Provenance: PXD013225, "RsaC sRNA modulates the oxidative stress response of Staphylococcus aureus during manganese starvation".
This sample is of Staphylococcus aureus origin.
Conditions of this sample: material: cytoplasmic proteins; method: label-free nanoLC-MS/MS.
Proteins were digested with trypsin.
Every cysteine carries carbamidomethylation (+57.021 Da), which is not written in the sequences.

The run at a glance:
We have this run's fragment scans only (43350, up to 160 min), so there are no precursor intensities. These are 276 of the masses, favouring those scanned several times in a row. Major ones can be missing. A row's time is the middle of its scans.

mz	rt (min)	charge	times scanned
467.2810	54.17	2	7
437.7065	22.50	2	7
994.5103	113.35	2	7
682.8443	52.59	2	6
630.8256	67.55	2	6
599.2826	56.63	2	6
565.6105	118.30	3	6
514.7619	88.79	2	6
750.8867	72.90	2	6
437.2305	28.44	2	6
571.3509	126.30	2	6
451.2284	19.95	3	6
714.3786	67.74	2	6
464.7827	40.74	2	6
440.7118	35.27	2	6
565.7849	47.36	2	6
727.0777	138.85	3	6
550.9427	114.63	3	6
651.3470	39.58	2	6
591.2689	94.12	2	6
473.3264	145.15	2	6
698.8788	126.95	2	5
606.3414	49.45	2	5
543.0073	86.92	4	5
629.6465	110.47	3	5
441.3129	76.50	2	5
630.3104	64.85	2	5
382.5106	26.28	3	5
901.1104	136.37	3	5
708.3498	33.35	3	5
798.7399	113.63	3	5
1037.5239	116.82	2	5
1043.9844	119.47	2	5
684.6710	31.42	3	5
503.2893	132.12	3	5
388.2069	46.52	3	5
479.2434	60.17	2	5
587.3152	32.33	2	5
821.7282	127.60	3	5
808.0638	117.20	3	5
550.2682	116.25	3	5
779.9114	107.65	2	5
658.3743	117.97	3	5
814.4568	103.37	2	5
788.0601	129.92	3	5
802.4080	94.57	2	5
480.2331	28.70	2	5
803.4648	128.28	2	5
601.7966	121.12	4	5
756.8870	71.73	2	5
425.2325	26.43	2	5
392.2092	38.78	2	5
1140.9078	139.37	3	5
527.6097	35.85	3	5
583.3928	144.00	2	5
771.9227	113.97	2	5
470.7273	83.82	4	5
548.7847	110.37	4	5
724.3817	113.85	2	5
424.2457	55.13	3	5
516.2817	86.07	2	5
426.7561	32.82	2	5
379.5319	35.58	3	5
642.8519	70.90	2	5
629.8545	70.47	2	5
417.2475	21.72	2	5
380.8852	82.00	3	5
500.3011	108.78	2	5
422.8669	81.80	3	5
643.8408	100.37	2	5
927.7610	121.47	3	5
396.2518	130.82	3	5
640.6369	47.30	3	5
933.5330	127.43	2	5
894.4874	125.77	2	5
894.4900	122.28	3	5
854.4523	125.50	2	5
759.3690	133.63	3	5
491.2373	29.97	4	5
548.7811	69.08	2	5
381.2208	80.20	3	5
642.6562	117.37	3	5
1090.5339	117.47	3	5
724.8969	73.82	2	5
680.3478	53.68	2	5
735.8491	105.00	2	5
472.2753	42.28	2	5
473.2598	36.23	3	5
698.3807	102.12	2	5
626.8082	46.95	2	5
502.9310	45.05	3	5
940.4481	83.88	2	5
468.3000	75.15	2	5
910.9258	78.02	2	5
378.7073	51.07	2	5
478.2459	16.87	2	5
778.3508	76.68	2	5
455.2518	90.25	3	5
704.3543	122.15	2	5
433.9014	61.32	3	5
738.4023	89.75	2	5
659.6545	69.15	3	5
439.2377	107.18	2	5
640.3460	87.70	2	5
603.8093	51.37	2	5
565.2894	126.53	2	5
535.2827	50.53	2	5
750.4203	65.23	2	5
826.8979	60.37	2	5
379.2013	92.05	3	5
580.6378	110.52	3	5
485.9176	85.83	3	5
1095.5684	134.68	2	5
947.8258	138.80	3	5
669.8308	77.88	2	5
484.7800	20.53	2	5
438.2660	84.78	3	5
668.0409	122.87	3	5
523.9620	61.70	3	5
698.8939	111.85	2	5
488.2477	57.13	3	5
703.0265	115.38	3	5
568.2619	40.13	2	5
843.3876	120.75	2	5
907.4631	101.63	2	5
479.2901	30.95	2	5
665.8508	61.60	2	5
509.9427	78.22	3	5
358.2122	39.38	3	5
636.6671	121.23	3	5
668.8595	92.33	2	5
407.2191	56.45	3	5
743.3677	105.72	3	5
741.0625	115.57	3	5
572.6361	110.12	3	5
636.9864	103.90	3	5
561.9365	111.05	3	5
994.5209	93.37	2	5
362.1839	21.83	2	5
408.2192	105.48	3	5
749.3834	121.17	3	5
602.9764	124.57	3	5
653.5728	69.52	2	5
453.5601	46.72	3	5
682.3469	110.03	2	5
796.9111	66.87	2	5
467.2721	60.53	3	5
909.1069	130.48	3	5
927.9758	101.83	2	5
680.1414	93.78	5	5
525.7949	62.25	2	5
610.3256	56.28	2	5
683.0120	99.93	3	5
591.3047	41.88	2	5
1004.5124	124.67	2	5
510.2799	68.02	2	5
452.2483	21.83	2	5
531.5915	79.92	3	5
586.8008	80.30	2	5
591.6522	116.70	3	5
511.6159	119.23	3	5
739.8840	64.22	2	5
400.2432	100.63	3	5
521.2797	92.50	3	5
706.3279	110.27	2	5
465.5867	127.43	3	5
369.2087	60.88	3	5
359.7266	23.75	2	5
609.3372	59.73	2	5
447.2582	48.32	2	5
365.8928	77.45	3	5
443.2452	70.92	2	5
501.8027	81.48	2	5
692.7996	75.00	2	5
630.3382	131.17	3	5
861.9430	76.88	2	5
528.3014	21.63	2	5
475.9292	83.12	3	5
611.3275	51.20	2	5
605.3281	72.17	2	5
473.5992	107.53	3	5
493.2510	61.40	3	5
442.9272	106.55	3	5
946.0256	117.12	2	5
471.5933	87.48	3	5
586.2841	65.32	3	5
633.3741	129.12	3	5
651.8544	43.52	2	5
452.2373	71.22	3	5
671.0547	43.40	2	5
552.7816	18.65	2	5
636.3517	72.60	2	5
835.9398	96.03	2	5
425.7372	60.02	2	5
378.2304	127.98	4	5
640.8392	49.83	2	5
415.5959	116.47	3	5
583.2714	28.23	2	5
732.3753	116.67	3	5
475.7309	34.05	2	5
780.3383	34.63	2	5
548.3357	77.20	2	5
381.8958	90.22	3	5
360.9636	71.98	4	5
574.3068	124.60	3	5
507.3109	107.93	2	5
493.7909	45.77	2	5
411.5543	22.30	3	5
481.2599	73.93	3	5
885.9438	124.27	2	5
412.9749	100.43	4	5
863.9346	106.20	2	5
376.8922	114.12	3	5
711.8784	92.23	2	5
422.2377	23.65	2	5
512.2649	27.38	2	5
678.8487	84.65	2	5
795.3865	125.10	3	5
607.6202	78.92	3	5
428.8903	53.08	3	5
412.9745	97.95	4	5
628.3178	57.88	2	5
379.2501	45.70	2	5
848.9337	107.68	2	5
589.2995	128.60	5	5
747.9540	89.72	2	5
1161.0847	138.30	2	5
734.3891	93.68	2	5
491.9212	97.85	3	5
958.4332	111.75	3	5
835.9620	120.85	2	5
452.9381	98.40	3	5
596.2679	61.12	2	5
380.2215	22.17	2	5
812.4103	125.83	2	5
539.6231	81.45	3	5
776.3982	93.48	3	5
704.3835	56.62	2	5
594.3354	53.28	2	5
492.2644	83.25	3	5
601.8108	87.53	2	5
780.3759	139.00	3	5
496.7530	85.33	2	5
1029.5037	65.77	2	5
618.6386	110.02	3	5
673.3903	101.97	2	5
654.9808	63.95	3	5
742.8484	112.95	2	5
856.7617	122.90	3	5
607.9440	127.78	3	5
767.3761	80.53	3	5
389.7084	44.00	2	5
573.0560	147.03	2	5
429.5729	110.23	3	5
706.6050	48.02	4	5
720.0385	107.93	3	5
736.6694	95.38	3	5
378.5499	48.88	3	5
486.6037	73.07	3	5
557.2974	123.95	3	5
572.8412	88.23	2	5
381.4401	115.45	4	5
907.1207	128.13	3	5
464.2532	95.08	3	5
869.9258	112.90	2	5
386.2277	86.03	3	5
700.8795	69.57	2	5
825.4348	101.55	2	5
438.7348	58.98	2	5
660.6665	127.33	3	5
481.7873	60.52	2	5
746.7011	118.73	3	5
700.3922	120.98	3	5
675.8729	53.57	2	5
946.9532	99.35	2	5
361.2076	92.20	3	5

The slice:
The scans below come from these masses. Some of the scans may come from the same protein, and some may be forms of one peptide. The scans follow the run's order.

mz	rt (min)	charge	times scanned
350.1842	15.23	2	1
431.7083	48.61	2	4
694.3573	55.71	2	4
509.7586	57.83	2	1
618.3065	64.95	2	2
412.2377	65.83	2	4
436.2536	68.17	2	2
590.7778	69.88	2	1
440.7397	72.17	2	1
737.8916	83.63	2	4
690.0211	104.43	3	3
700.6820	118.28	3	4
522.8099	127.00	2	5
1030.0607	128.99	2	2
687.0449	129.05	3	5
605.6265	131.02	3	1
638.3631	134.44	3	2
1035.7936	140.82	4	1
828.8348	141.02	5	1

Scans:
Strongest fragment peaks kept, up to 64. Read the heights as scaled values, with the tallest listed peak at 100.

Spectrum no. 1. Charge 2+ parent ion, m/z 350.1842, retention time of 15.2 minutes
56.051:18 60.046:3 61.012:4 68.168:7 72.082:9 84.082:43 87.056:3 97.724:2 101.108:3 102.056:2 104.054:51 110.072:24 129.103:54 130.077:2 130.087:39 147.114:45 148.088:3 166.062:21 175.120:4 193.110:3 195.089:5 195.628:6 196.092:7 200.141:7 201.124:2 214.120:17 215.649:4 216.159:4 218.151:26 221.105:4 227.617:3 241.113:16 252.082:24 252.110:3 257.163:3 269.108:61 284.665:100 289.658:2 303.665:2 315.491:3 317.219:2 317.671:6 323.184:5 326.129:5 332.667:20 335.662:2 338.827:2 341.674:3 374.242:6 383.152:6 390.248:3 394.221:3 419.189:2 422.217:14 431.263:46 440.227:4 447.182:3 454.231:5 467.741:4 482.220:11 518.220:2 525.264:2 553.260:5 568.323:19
Labelled peaks: 72.082 is imm. V, 84.082 is imm. K-NH3, 101.108 is imm. K, 104.054 is imm. M, 110.072 is imm. H, 129.103 is y1-H2O, 130.087 is y1-NH3, 147.114 is y1, 195.089 is int. HG, 200.141 is y2-H2O, 201.124 is y2-NH3, 214.120 is int. GGV, 218.151 is y2, 241.113 is a2, 252.110 is int. HGG, 269.108 is b2, 284.665 is y6²⁺, 317.219 is y3, 326.129 is b3, 341.674 is precursor-NH3²⁺, 374.242 is y4, 383.152 is b4, 431.263 is y5, 482.220 is b5, 525.264 is a6, 553.260 is b6, 568.323 is y6
Best hit: MHGGVAK
Estimated confidence: confident
Alternatives: none
From: Formate--tetrahydrofolate ligase (fhs, Q99TD2)

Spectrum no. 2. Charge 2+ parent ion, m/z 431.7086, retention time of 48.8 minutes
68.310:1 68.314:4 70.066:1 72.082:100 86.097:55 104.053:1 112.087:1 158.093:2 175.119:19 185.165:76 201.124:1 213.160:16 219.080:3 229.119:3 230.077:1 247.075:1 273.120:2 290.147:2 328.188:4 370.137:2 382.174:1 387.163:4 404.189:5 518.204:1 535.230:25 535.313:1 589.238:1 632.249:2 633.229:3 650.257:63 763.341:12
Labelled peaks: 72.082 is imm. V, 86.097 is imm. L/I, 104.053 is imm. M, 112.087 is imm. R-NH3, 158.093 is y1-NH3, 175.119 is y1, 185.165 is a2, 201.124 is int. LD-CO, 213.160 is b2, 219.080 is int. DM-CO, 229.119 is int. LD, 230.077 is int. ND, 247.075 is int. DM, 273.120 is y2-NH3, 290.147 is y2, 328.188 is b3, 382.174 is y6²⁺, 387.163 is y3-NH3, 404.189 is y3, 518.204 is y4-NH3, 535.230 is y4, 632.249 is y5-H2O, 633.229 is y5-NH3, 650.257 is y5, 763.341 is y6
Best hit: VLDMNDR
Estimated confidence: confident
Alternatives: none
From: Formate--tetrahydrofolate ligase (fhs, Q99TD2)

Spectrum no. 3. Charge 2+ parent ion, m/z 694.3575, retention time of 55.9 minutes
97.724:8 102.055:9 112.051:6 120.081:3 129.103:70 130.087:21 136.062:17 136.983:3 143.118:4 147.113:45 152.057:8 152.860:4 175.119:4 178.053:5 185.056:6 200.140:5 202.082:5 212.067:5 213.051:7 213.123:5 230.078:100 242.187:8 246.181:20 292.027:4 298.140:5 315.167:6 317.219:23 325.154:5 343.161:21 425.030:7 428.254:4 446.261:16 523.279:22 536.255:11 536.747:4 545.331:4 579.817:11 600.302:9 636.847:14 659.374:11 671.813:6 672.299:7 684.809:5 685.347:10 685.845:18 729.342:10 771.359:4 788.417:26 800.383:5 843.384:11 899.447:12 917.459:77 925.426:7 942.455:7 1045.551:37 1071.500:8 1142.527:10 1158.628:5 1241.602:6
Labelled peaks: 102.055 is imm. E, 129.103 is y1-H2O, 130.087 is y1-NH3, 147.113 is y1, 202.082 is a2, 212.067 is b2-H2O, 213.051 is b2-NH3, 230.078 is b2, 242.187 is int. LK, 246.181 is y2, 315.167 is a3, 317.219 is y3, 325.154 is b3-H2O, 343.161 is b3, 428.254 is y4-H2O, 446.261 is y4, 523.279 is y9²⁺, 536.255 is b9²⁺, 545.331 is y5, 579.817 is y10²⁺, 600.302 is b5, 636.847 is y11²⁺, 659.374 is y6, 685.347 is precursor-H2O²⁺, 685.845 is precursor-NH3²⁺, 729.342 is b6, 788.417 is y7, 843.384 is b7, 899.447 is y8-H2O, 917.459 is y8, 925.426 is b8-NH3, 942.455 is b8, 1045.551 is y9, 1071.500 is b9, 1142.527 is b10, 1158.628 is y10, 1241.602 is b11
Best hit: DNLKEENVEAVK
Estimated confidence: confident
Alternatives: none
From: Formate--tetrahydrofolate ligase (fhs, Q99TD2)

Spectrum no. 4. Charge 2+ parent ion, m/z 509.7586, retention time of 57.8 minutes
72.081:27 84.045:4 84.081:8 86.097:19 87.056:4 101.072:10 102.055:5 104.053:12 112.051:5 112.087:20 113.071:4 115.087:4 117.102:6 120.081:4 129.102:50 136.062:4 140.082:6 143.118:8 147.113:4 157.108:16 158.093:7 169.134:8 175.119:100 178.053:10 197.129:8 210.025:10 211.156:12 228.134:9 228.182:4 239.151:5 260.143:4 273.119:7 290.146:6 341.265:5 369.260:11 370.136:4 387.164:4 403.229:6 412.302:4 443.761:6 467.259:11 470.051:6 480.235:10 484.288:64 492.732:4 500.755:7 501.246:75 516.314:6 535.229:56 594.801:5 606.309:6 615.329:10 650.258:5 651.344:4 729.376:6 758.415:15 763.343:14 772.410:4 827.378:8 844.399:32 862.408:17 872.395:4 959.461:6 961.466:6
Against scan 2, the neutral mass is about 156.10 Da heavier. Shared peaks include that scan's y1, y2, y4, y5 and y6. Shifted by that mass: that scan's b2 to 369.260 (b3 here), b3 to 484.288 (b4 here).
Labelled peaks: 72.081 is imm. V, 86.097 is imm. L/I, 87.056 is imm. N, 104.053 is imm. M, 112.087 is imm. R-NH3, 157.108 is y1-H2O, 158.093 is y1-NH3, 175.119 is y1, 228.182 is a2, 239.151 is b2-NH3, 273.119 is y2-NH3, 290.146 is y2, 341.265 is a3, 369.260 is b3, 387.164 is y3-NH3, 467.259 is b4-NH3, 484.288 is b4, 500.755 is precursor-H2O²⁺, 501.246 is precursor-NH3²⁺, 535.229 is y4, 615.329 is b5, 650.258 is y5, 729.376 is b6, 763.343 is y6, 827.378 is b7-NH3, 844.399 is b7, 862.408 is y7
Best hit: RVLDMNDR
Estimated confidence: confident
Alternatives: none
From: Formate--tetrahydrofolate ligase (fhs, Q99TD2)

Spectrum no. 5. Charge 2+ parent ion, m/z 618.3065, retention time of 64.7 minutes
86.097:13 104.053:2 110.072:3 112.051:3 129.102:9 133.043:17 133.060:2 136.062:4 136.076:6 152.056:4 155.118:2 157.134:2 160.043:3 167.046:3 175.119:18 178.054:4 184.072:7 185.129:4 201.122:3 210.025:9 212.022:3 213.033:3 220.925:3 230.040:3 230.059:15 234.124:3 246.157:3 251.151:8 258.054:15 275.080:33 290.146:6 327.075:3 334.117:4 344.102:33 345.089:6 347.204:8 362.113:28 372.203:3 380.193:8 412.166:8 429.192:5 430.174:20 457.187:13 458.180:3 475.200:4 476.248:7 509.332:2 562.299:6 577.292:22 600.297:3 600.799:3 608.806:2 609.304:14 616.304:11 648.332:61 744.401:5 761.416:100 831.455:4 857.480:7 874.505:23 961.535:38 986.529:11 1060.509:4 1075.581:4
Labelled peaks: 86.097 is imm. L/I, 133.043 is a1, 157.134 is int. LA-CO, 175.119 is y1, 185.129 is int. LA, 201.122 is int. SI, 246.157 is y2, 258.054 is b2-NH3, 275.080 is b2, 334.117 is a3, 344.102 is b3-H2O, 345.089 is b3-NH3, 347.204 is y3, 362.113 is b3, 372.203 is y7-H2O²⁺, 457.187 is b4-H2O, 475.200 is b4, 476.248 is y4, 577.292 is y5, 609.304 is precursor-H2O²⁺, 648.332 is y6, 744.401 is y7-NH3, 761.416 is y7, 857.480 is y8-NH3, 874.505 is y8, 961.535 is y9, 1075.581 is y10
Best hit: CNSILATETAR
Estimated confidence: confident
Alternatives: none
From: Formate--tetrahydrofolate ligase (fhs, Q99TD2)

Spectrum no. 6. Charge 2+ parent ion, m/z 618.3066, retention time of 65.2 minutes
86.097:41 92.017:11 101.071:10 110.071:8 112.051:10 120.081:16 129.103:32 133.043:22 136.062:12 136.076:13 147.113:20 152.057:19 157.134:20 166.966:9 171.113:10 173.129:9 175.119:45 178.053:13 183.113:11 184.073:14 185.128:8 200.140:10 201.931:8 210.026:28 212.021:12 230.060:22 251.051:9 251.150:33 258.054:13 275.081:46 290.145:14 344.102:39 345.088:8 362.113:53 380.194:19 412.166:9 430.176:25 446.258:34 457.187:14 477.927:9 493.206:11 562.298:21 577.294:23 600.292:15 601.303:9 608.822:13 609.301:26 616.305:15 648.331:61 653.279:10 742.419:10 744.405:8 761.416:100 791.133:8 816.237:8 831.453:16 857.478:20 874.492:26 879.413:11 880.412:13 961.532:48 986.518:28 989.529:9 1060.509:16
The same precursor as scan 5. The peaks in common include scan 5's b2, b3, y1, y5, y6, y7, y8 and y9.
Labelled peaks: 86.097 is imm. L/I, 133.043 is a1, 157.134 is int. LA-CO, 175.119 is y1, 185.128 is int. LA, 258.054 is b2-NH3, 275.081 is b2, 344.102 is b3-H2O, 345.088 is b3-NH3, 362.113 is b3, 457.187 is b4-H2O, 577.294 is y5, 609.301 is precursor-H2O²⁺, 648.331 is y6, 761.416 is y7, 857.478 is y8-NH3, 874.492 is y8, 961.532 is y9
Best hit: CNSILATETAR
Estimated confidence: confident
Alternatives: none
From: Formate--tetrahydrofolate ligase (fhs, Q99TD2)

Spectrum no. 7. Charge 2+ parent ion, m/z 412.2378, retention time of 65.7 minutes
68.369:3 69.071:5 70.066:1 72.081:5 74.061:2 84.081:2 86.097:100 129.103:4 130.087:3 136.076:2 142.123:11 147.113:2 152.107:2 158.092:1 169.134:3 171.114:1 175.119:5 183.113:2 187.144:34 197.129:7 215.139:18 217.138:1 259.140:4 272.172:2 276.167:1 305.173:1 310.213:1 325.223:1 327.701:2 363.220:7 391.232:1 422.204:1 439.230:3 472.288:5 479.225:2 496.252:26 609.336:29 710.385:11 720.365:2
Labelled peaks: 74.061 is imm. T, 86.097 is imm. L/I, 136.076 is imm. Y, 158.092 is y1-NH3, 171.114 is int. IG, 175.119 is y1, 187.144 is a2, 197.129 is b2-H2O, 215.139 is b2, 259.140 is y2-NH3, 276.167 is y2, 305.173 is y5²⁺, 310.213 is b3-H2O, 422.204 is y3-NH3, 439.230 is y3, 479.225 is y4-NH3, 496.252 is y4, 609.336 is y5, 710.385 is y6
Best hit: ITIGYTR
Estimated confidence: confident
Alternatives: none
From: Formate--tetrahydrofolate ligase (fhs, Q99TD2)

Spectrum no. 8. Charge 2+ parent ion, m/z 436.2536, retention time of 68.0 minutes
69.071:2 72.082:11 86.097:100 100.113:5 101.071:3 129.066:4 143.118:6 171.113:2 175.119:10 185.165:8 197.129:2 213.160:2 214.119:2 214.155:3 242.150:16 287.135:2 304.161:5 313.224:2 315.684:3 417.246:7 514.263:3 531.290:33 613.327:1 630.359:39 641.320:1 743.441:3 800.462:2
Labelled peaks: 72.082 is imm. V, 86.097 is imm. L/I, 101.071 is a2, 129.066 is b2, 143.118 is int. GI-CO, 171.113 is int. GI, 175.119 is y1, 185.165 is int. IV-CO, 213.160 is int. IV, 214.119 is int. VN, 214.155 is a3, 242.150 is b3, 287.135 is y2-NH3, 304.161 is y2, 315.684 is y5²⁺, 417.246 is y3, 514.263 is y4-NH3, 531.290 is y4, 613.327 is y5-NH3, 630.359 is y5, 743.441 is y6, 800.462 is y7
Best hit: AGIVNLER
Estimated confidence: confident
Alternatives: none
From: Formate--tetrahydrofolate ligase (fhs, Q99TD2)

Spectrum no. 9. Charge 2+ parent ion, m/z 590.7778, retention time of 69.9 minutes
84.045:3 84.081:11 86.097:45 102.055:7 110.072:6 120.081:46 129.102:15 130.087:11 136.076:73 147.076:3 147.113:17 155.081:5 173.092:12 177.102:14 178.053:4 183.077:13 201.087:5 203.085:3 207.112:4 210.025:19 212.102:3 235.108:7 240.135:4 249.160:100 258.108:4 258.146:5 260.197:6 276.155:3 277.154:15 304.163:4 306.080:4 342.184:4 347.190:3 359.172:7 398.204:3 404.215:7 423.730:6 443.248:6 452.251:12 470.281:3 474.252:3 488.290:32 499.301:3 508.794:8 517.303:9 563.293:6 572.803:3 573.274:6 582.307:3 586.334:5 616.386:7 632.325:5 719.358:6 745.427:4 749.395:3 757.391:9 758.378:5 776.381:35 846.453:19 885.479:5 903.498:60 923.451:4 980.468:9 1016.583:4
Labelled peaks: 84.045 is imm. E-H2O, 84.081 is imm. K-NH3, 86.097 is imm. L/I, 102.055 is a1, 120.081 is imm. F, 129.102 is y1-H2O, 130.087 is y1-NH3, 147.113 is y1, 173.092 is a2, 183.077 is b2-H2O, 201.087 is b2, 258.108 is b3, 258.146 is y2-H2O, 276.155 is y2, 347.190 is y3, 404.215 is y4, 517.303 is y5, 632.325 is y6, 719.358 is y7, 758.378 is y8-H2O, 776.381 is y8, 923.451 is y9, 980.468 is y10
Best hit: EAGFGSDLGAEK
Estimated confidence: confident
Alternatives: none
From: Formate--tetrahydrofolate ligase (fhs, Q99TD2)

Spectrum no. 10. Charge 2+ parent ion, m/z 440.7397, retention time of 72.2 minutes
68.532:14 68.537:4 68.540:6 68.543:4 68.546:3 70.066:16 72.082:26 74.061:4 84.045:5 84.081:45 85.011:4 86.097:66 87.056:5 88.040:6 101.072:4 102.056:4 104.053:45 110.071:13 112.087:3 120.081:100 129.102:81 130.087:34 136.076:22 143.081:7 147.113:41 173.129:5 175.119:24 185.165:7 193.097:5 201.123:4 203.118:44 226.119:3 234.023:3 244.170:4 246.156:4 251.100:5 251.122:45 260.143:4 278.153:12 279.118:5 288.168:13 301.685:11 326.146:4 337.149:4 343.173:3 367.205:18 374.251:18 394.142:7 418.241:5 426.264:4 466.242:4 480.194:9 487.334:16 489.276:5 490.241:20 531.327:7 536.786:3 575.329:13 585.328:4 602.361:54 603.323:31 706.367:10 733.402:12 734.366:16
Labelled peaks: 84.081 is imm. K-NH3, 86.097 is imm. L/I, 88.040 is imm. D, 104.053 is imm. M, 112.087 is imm. R-NH3, 120.081 is imm. F, 175.119 is y1, 244.170 is y4²⁺, 246.156 is y2, 251.122 is a2, 279.118 is b2, 301.685 is y5²⁺, 367.205 is y6²⁺, 374.251 is y3, 394.142 is b3, 487.334 is y4, 602.361 is y5, 733.402 is y6
Best hit: FMDIKAR
Estimated confidence: confident
Alternatives: none
From: Formate--tetrahydrofolate ligase (fhs, Q99TD2)

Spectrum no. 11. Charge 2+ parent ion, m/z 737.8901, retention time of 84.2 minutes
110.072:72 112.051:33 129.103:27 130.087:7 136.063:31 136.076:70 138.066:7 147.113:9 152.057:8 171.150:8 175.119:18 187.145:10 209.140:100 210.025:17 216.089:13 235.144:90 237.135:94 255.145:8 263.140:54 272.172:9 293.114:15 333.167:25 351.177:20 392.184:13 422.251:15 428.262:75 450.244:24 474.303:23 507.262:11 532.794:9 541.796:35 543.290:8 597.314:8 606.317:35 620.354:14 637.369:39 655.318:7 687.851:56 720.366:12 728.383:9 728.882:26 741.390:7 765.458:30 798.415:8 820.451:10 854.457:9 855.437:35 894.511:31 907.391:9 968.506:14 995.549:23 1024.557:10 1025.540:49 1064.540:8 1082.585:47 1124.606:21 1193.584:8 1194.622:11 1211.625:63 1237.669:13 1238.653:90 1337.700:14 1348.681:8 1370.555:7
Labelled peaks: 110.072 is imm. H, 175.119 is y1, 209.140 is a2, 237.135 is b2, 255.145 is y2-NH3, 272.172 is y2, 333.167 is b3-H2O, 351.177 is b3, 422.251 is a4, 428.262 is y4, 450.244 is b4, 543.290 is y5, 620.354 is b6, 728.882 is precursor-H2O²⁺, 741.390 is y7, 798.415 is y8, 855.437 is y9, 1025.540 is y11, 1124.606 is y12, 1238.653 is y13
Best hit: HVNVGLGGPTN(deam)GVPR
Estimated confidence: confident
Alternatives: none
From: Formate--tetrahydrofolate ligase (fhs, Q99TD2)

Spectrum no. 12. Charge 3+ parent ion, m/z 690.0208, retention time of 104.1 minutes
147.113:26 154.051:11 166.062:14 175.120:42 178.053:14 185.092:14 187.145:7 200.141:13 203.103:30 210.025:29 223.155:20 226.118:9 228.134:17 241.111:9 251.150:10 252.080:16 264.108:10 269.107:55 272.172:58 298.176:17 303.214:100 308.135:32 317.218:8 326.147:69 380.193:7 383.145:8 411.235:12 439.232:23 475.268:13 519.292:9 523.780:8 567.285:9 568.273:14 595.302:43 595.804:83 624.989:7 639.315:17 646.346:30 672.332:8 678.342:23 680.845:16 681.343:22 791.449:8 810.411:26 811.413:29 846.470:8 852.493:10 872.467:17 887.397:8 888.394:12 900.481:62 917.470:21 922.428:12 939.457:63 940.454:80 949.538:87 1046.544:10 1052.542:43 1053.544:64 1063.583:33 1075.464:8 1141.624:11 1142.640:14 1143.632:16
Relative to scan 3, the neutral mass is about 680.34 Da heavier. The peaks in common include scan 3's y1, y3 and y8.
Labelled peaks: 147.113 is y1, 241.111 is a2, 269.107 is b2, 317.218 is y3, 383.145 is b4, 646.346 is y18³⁺, 681.343 is b7, 900.481 is y17²⁺, 917.470 is y8, 1141.624 is y10-NH3
Best hit: MHGGVAKDNLKEENVEAVK
Estimated confidence: probable
Alternatives: none
From: Formate--tetrahydrofolate ligase (fhs, Q99TD2)

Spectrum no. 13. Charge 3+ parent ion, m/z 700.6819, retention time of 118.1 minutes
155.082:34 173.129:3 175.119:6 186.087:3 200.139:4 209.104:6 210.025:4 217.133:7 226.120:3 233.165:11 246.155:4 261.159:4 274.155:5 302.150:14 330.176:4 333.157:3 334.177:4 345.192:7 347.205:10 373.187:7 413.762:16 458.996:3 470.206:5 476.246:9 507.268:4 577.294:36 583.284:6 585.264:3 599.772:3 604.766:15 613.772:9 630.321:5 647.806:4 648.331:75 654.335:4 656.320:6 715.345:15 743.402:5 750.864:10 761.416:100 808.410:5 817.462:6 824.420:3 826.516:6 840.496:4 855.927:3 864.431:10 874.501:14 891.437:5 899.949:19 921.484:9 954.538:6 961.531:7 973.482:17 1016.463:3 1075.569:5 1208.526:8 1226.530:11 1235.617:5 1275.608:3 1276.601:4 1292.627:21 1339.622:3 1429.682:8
Relative to scan 6, this peptide measures about 864.43 Da heavier. The peaks in common include scan 6's y1, y5, y6, y7, y8 and y9. Moved by the same mass: scan 6's b3 to 1226.530 (b12 here).
Labelled peaks: 155.082 is b2, 175.119 is y1, 186.087 is int. AN, 209.104 is int. AH, 246.155 is y2, 274.155 is a3, 302.150 is b3, 330.176 is y3-NH3, 333.157 is int. FAN, 345.192 is a4, 347.205 is y3, 373.187 is b4, 470.206 is b5-NH3, 476.246 is y4, 577.294 is y5, 583.284 is b6-NH3, 604.766 is b12-H2O²⁺, 613.772 is b12²⁺, 630.321 is y6-H2O, 648.331 is y6, 715.345 is y13²⁺, 743.402 is y7-H2O, 750.864 is y14²⁺, 761.416 is y7, 808.410 is b8, 864.431 is y16²⁺, 874.501 is y8, 891.437 is y17-NH3²⁺, 899.949 is y17²⁺, 961.531 is y9, 973.482 is y18²⁺, 1075.569 is y10, 1208.526 is b12-H2O, 1226.530 is b12, 1275.608 is y12-NH3, 1276.601 is y12-NH3 isotope, 1292.627 is y12, 1339.622 is b13, 1429.682 is y13
Best hit: GPFANIAHGCNSILATETAR
Estimated confidence: confident
Alternatives: none
From: Formate--tetrahydrofolate ligase (fhs, Q99TD2)

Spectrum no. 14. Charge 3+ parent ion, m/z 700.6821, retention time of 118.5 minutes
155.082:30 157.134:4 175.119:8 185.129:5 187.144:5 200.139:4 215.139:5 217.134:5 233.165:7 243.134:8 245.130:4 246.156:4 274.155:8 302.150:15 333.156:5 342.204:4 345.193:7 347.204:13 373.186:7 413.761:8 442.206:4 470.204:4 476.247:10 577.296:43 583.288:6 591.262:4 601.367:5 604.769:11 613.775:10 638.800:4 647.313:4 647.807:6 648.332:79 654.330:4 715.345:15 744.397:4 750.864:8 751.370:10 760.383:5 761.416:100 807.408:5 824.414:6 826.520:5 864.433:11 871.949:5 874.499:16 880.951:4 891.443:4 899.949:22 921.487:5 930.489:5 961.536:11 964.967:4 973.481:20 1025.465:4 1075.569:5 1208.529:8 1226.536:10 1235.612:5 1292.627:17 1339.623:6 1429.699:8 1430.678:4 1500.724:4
Same precursor as scan 13 and at about the same time. Shared peaks include that scan's y10, y12, y13, y13²⁺, y14²⁺, y16²⁺, y17²⁺ and y18²⁺.
Labelled peaks: 155.082 is b2, 157.134 is int. IA-CO, 175.119 is y1, 185.129 is int. IA, 217.134 is int. PF-CO, 245.130 is int. PF, 246.156 is y2, 274.155 is a3, 302.150 is b3, 333.156 is int. FAN, 345.193 is a4, 347.204 is y3, 373.186 is b4, 470.204 is b5-NH3, 476.247 is y4, 577.296 is y5, 583.288 is b6-NH3, 604.769 is b12-H2O²⁺, 613.775 is b12²⁺, 648.332 is y6, 654.330 is b7-NH3, 715.345 is y13²⁺, 750.864 is y14²⁺, 751.370 is y14²⁺ isotope, 761.416 is y7, 807.408 is y15²⁺, 864.433 is y16²⁺, 874.499 is y8, 891.443 is y17-NH3²⁺, 899.949 is y17²⁺, 961.536 is y9, 964.967 is y18-NH3²⁺, 973.481 is y18²⁺, 1025.465 is b10, 1075.569 is y10, 1208.529 is b12-H2O, 1226.536 is b12, 1235.612 is y11, 1292.627 is y12, 1339.623 is b13, 1429.699 is y13, 1500.724 is y14
Best hit: GPFANIAHGCNSILATETAR
Estimated confidence: confident
Alternatives: none
From: Formate--tetrahydrofolate ligase (fhs, Q99TD2)

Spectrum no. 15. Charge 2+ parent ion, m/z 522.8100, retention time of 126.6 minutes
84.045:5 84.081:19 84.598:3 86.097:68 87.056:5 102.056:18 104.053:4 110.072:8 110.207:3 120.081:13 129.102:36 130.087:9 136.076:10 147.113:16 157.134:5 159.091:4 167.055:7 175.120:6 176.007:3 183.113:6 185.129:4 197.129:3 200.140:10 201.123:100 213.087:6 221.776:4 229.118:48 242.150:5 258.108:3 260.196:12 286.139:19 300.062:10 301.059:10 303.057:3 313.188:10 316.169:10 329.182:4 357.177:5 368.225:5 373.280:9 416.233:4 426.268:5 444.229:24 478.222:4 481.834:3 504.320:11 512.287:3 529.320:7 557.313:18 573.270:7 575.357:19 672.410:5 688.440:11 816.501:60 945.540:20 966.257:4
Labelled peaks: 84.045 is imm. E-H2O, 84.081 is imm. K-NH3, 86.097 is imm. L/I, 102.056 is imm. E, 104.053 is imm. M, 129.102 is y1-H2O, 130.087 is y1-NH3, 147.113 is y1, 157.134 is int. AL-CO, 185.129 is int. AL, 201.123 is a2, 229.118 is b2, 242.150 is int. GAL, 258.108 is int. EGA, 260.196 is y2, 286.139 is b3, 313.188 is int. GALA, 316.169 is int. LAM, 329.182 is a4, 357.177 is b4, 373.280 is y3, 504.320 is y4, 575.357 is y5, 688.440 is y6, 816.501 is y8, 945.540 is y9
Best hit: VEGALAMILK
Estimated confidence: confident
Alternatives: none
From: Formate--tetrahydrofolate ligase (fhs, Q99TD2) (or a close relative)

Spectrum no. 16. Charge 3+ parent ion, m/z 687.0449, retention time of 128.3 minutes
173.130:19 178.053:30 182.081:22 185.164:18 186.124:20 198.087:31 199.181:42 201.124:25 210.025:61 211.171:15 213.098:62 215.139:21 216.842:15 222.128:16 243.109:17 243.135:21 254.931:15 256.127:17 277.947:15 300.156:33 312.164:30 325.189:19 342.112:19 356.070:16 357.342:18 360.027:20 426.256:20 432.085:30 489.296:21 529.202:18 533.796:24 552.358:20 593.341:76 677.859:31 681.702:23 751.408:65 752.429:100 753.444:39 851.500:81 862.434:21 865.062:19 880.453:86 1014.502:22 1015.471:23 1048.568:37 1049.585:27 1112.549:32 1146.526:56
Labelled peaks: 173.130 is int. SI-CO, 201.124 is int. SI, 213.098 is y2, 215.139 is int. IE-CO, 243.135 is int. IE, 256.127 is int. GTP, 300.156 is b3, 312.164 is y3, 325.189 is int. PNL, 426.256 is b8²⁺, 533.796 is b10²⁺, 593.341 is y6, 751.408 is y8, 752.429 is b7, 851.500 is b8, 862.434 is y9-H2O, 880.453 is y9, 1048.568 is b10-H2O
Best hit: DAIKPNLVQSIEGTPALVHG
Estimated confidence: probable
Alternatives: none
From: Formate--tetrahydrofolate ligase (fhs, Q99TD2)

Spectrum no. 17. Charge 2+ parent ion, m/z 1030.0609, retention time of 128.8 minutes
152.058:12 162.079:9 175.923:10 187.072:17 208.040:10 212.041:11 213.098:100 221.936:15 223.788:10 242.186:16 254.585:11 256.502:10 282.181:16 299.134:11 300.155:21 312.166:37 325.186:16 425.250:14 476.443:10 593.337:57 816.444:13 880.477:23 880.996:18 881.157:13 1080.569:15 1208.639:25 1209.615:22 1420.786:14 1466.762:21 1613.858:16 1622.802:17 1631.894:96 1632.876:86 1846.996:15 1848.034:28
Same neutral mass as scan 16, in a different charge state and at about the same time. Shared peaks include that scan's b3, y2, y3 and y6.
Labelled peaks: 187.072 is b2, 213.098 is y2, 242.186 is int. IK, 282.181 is int. PAL, 300.155 is b3, 312.166 is y3, 325.186 is int. PNL, 425.250 is y4, 593.337 is y6, 816.444 is y16²⁺, 880.477 is y17²⁺, 1080.569 is y11, 1208.639 is y12, 1420.786 is y14, 1466.762 is b14, 1613.858 is y16-H2O, 1631.894 is y16, 1846.996 is b18
Best hit: DAIKPNLVQSIEGTPALVHG
Estimated confidence: confident
Alternatives: none
From: Formate--tetrahydrofolate ligase (fhs, Q99TD2)

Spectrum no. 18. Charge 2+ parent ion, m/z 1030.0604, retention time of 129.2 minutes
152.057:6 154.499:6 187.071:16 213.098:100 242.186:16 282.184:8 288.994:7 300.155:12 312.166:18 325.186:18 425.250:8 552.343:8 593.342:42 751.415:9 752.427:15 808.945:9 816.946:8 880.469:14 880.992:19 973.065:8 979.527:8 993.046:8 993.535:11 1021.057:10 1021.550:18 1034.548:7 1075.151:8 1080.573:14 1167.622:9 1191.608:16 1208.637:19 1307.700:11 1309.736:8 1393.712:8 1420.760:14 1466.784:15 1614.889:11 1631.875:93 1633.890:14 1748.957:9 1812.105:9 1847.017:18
The same precursor as scan 17 and at about the same time. Shared peaks include scan 17's y2, y3, y4, y6, y11, y12, y14 and y16.
Labelled peaks: 187.071 is b2, 213.098 is y2, 242.186 is int. IK, 300.155 is b3, 312.166 is y3, 325.186 is int. PNL, 425.250 is y4, 593.342 is y6, 751.415 is y8, 752.427 is b7, 808.945 is b16-H2O²⁺, 993.535 is y10, 1021.057 is precursor-H2O²⁺, 1021.550 is precursor-NH3²⁺, 1080.573 is y11, 1191.608 is y12-NH3, 1208.637 is y12, 1307.700 is y13, 1420.760 is y14, 1466.784 is b14, 1631.875 is y16, 1847.017 is b18
Best hit: DAIKPNLVQSIEGTPALVHG
Estimated confidence: confident
Alternatives: none
From: Formate--tetrahydrofolate ligase (fhs, Q99TD2)

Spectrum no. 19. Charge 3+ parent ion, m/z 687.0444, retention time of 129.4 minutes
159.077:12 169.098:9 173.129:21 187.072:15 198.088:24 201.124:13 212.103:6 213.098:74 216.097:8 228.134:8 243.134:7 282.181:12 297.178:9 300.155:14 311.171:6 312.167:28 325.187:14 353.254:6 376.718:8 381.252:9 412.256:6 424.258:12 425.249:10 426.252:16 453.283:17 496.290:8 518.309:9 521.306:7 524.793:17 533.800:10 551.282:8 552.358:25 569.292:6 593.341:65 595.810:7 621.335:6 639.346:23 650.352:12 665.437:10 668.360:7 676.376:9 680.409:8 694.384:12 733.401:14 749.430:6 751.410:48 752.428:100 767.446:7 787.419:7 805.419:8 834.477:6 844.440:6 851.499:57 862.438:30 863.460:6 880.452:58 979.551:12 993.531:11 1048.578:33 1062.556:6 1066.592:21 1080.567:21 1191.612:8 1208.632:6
The same precursor as scan 16. The peaks in common include scan 16's b8, b8²⁺, b10²⁺, y2, y3, y6, y8 and y9.
Labelled peaks: 159.077 is a2, 169.098 is int. PA, 173.129 is int. SI-CO, 187.072 is b2, 198.088 is int. QS-H2O, 201.124 is int. SI, 212.103 is int. PN, 213.098 is y2, 216.097 is int. QS, 228.134 is int. NL, 243.134 is int. IE, 282.181 is int. PAL, 297.178 is y6²⁺, 300.155 is b3, 311.171 is b6-H2O²⁺, 312.167 is y3, 325.187 is int. PNL, 376.718 is b7²⁺, 381.252 is int. PALV, 424.258 is int. PNLV, 425.249 is y4, 426.252 is b8²⁺, 453.283 is int. IKPN, 496.290 is y5, 518.309 is int. PALVH, 524.793 is b10-H2O²⁺, 533.800 is b10²⁺, 593.341 is y6, 595.810 is y12-H2O²⁺, 621.335 is b6-H2O, 639.346 is b6, 676.376 is y7-H2O, 694.384 is y7, 733.401 is y8-H2O, 751.410 is y8, 752.428 is b7, 834.477 is b8-NH3, 851.499 is b8, 862.438 is y9-H2O, 880.452 is y9, 979.551 is b9, 993.531 is y10, 1048.578 is b10-H2O, 1062.556 is y11-H2O, 1066.592 is b10, 1080.567 is y11, 1191.612 is y12-NH3, 1208.632 is y12
Best hit: DAIKPNLVQSIEGTPALVHG
Estimated confidence: confident
Alternatives: none
From: Formate--tetrahydrofolate ligase (fhs, Q99TD2)

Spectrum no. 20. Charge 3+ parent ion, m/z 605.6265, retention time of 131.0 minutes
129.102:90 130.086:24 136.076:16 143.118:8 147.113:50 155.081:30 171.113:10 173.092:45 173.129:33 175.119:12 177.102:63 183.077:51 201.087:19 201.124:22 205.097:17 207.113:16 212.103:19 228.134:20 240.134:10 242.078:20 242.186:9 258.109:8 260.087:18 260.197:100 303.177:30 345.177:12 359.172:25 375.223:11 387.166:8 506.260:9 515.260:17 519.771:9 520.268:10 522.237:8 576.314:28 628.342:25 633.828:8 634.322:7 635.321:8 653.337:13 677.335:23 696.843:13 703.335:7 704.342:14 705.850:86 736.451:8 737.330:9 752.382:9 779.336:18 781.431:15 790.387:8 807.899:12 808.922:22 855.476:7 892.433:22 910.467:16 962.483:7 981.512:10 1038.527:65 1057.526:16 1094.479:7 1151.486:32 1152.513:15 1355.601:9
Relative to scan 9, the neutral mass is about 634.32 Da heavier. Shared peaks include scan 9's b2, b3 and y1. Shifted by that mass: scan 9's y2 to 910.467 (y7 here), y3 to 981.512 (y8 here), y4 to 1038.527 (y9 here).
Labelled peaks: 129.102 is y1-H2O, 130.086 is y1-NH3, 143.118 is int. LG-CO, 147.113 is y1, 171.113 is int. LG, 173.092 is a2, 177.102 is int. GF-CO, 183.077 is b2-H2O, 201.087 is b2, 205.097 is int. GF, 242.078 is int. GSD-H2O, 242.186 is y2-H2O, 258.109 is b3, 260.087 is int. GSD, 260.197 is y2, 375.223 is y3, 387.166 is b4-H2O, 506.260 is y4, 519.771 is y9²⁺, 520.268 is y9²⁺ isotope, 522.237 is int. KFMD, 576.314 is y10²⁺, 633.828 is y11²⁺, 635.321 is y5-H2O, 653.337 is y5, 677.335 is y12²⁺, 696.843 is y13-H2O²⁺, 705.850 is y13²⁺, 781.431 is y6, 807.899 is y15²⁺, 910.467 is y7, 981.512 is y8, 1038.527 is y9
Best hit: EAGFGSDLGAEKFMDIK
Estimated confidence: confident
Alternatives: none
From: Formate--tetrahydrofolate ligase (fhs, Q99TD2)

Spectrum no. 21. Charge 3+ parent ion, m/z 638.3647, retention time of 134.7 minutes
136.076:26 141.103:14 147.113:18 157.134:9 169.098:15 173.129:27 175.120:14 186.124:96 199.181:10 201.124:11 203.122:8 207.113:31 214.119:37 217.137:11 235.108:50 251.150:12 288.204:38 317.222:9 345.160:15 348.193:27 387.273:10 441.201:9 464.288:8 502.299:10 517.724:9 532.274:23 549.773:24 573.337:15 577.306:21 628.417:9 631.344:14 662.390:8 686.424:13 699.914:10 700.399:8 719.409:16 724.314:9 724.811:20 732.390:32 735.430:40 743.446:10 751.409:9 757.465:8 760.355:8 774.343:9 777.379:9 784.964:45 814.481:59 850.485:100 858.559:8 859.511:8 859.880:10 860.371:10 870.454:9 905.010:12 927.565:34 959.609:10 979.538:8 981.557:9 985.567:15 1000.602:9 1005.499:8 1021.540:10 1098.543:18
Labelled peaks: 147.113 is y1, 186.124 is a2, 214.119 is b2, 317.222 is y3, 345.160 is b3, 464.288 is y4, 662.390 is y6, 699.914 is y13²⁺, 719.409 is y7, 735.430 is y14²⁺, 784.964 is y15²⁺, 814.481 is y8-H2O, 850.485 is y16²⁺
Best hit: NVMVALREPALGPTFGIK
Estimated confidence: probable
Alternatives: none
From: Formate--tetrahydrofolate ligase (fhs, Q99TD2)

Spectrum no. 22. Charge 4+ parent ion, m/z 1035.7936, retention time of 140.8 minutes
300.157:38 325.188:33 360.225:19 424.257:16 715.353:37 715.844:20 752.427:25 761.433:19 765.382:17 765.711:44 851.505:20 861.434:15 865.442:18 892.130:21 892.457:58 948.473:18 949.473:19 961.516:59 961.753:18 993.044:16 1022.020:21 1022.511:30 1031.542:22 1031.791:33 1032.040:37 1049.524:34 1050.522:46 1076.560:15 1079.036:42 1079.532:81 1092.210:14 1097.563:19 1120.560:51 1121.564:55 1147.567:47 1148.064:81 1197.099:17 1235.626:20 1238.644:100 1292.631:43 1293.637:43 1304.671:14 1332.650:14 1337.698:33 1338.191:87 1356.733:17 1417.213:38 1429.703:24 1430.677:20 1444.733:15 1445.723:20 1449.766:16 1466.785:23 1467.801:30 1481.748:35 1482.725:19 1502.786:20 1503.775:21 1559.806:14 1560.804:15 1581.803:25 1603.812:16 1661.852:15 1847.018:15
Against scan 14, this peptide measures about 2040.12 Da heavier. The peaks in common include that scan's y7, y9, y11, y12, y13 and y13²⁺.
Labelled peaks: 300.157 is b3, 325.188 is int. PNL, 424.257 is int. PNLV, 715.353 is y13²⁺, 752.427 is b7, 761.433 is y7, 765.382 is y22³⁺, 765.711 is y22³⁺ isotope, 851.505 is b8, 892.130 is y26³⁺, 892.457 is y26³⁺ isotope, 961.516 is y9, 1022.020 is y19²⁺, 1022.511 is b30³⁺, 1031.542 is precursor-NH3⁴⁺, 1031.791 is precursor-NH3⁴⁺ isotope, 1032.040 is precursor-NH3⁴⁺ 2nd isotope, 1050.522 is y20²⁺, 1079.036 is y21²⁺, 1079.532 is y21²⁺ isotope, 1147.567 is y22²⁺, 1148.064 is y22²⁺ isotope, 1197.099 is y23²⁺, 1235.626 is y11, 1292.631 is y12, 1293.637 is y12 isotope, 1337.698 is y26²⁺, 1338.191 is y26²⁺ isotope, 1429.703 is y13, 1449.766 is b14-NH3, 1466.785 is b14, 1467.801 is b14 isotope, 1482.725 is y14-H2O, 1581.803 is b31-NH3²⁺, 1847.018 is b18
Best hit: DAIKPNLVQSIEGTPALVHGGPFANIAHGCNSILATETAR
Estimated confidence: probable
Alternatives: none
From: Formate--tetrahydrofolate ligase (fhs, Q99TD2)
Looks chimeric with: AAEKAGIEGLDEFLTGPTAIATSSEDAVAAAK [z=3] - 360.225 is y4, 861.434 is y9, 948.473 is y10, 1049.524 is y11, 1120.560 is y12, 1304.671 is y14, 1444.733 is b14, 1502.786 is y16, 1559.806 is y17

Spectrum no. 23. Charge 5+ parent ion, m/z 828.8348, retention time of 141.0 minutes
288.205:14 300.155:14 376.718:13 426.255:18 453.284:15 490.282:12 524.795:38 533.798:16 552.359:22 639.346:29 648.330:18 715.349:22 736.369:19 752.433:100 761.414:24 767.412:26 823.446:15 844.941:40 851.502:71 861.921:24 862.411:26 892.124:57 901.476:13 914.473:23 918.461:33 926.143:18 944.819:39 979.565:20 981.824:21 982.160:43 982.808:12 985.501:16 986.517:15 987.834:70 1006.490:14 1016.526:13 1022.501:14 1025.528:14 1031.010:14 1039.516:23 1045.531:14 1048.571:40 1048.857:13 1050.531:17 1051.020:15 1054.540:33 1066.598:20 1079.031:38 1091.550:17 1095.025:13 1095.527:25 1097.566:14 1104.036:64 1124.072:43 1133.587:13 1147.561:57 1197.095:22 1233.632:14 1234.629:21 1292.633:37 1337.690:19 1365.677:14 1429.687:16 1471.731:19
The same neutral mass as scan 22, at another charge and at about the same time. Shared peaks include that scan's y13, y13²⁺, y20²⁺, y21²⁺, y22²⁺, y23²⁺, y26²⁺ and y26³⁺.
Labelled peaks: 300.155 is b3, 376.718 is b7²⁺, 426.255 is b8²⁺, 453.284 is int. IKPN, 490.282 is b9²⁺, 524.795 is b10-H2O²⁺, 533.798 is b10²⁺, 639.346 is b6, 648.330 is y6, 715.349 is y13²⁺, 752.433 is b7, 761.414 is y7, 851.502 is b8, 892.124 is y26³⁺, 944.819 is y28³⁺, 979.565 is b9, 987.834 is y29³⁺, 1025.528 is y30³⁺, 1048.571 is b10-H2O, 1050.531 is y20²⁺, 1054.540 is y31³⁺, 1066.598 is b10, 1079.031 is y21²⁺, 1147.561 is y22²⁺, 1197.095 is y23²⁺, 1292.633 is y12, 1337.690 is y26²⁺, 1429.687 is y13
Best hit: DAIKPNLVQSIEGTPALVHGGPFANIAHGCNSILATETAR
Estimated confidence: probable
Alternatives: none
From: Formate--tetrahydrofolate ligase (fhs, Q99TD2)
Looks chimeric with: GNAQVVNAYVPLSEMFGYATSLR [z=3] - 288.205 is y2, 767.412 is y7, 914.473 is y8, 1016.526 is b10, 1471.731 is y13

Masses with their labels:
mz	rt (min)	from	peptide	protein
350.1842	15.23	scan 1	MHGGVAK	fhs
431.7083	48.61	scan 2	VLDMNDR	fhs
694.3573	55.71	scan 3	DNLKEENVEAVK	fhs
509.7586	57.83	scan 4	RVLDMNDR	fhs
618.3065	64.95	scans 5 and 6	CNSILATETAR	fhs
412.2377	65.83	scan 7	ITIGYTR	fhs
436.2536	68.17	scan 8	AGIVNLER	fhs
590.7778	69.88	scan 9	EAGFGSDLGAEK	fhs
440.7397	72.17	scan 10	FMDIKAR	fhs
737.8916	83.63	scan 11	HVNVGLGGPTN(deam)GVPR	fhs
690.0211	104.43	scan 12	MHGGVAKDNLKEENVEAVK	fhs
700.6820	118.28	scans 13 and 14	GPFANIAHGCNSILATETAR	fhs
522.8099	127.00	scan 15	VEGALAMILK	fhs (or a close relative)
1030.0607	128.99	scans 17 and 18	DAIKPNLVQSIEGTPALVHG	fhs
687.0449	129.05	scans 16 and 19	DAIKPNLVQSIEGTPALVHG	fhs
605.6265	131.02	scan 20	EAGFGSDLGAEKFMDIK	fhs
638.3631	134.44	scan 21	NVMVALREPALGPTFGIK	fhs
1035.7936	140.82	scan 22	DAIKPNLVQSIEGTPALVHGGPFANIAHGCNSILATETAR	fhs
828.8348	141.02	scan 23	DAIKPNLVQSIEGTPALVHGGPFANIAHGCNSILATETAR	fhs

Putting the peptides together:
- Scans 1, 2, 3, 4, 5, 6, 7, 8, 9, 10, 11, 12, 13, 14, 15, 16, 17, 18, 19, 20, 21, 22 and 23: 17 peptides of Formate--tetrahydrofolate ligase (fhs, Q99TD2). These scans cover residues 88-105, 165-172, 176-190, 222-228, 240-289, 298-316 and 336-362 of its 555 residues. 1 of the peptides could also come from a close relative.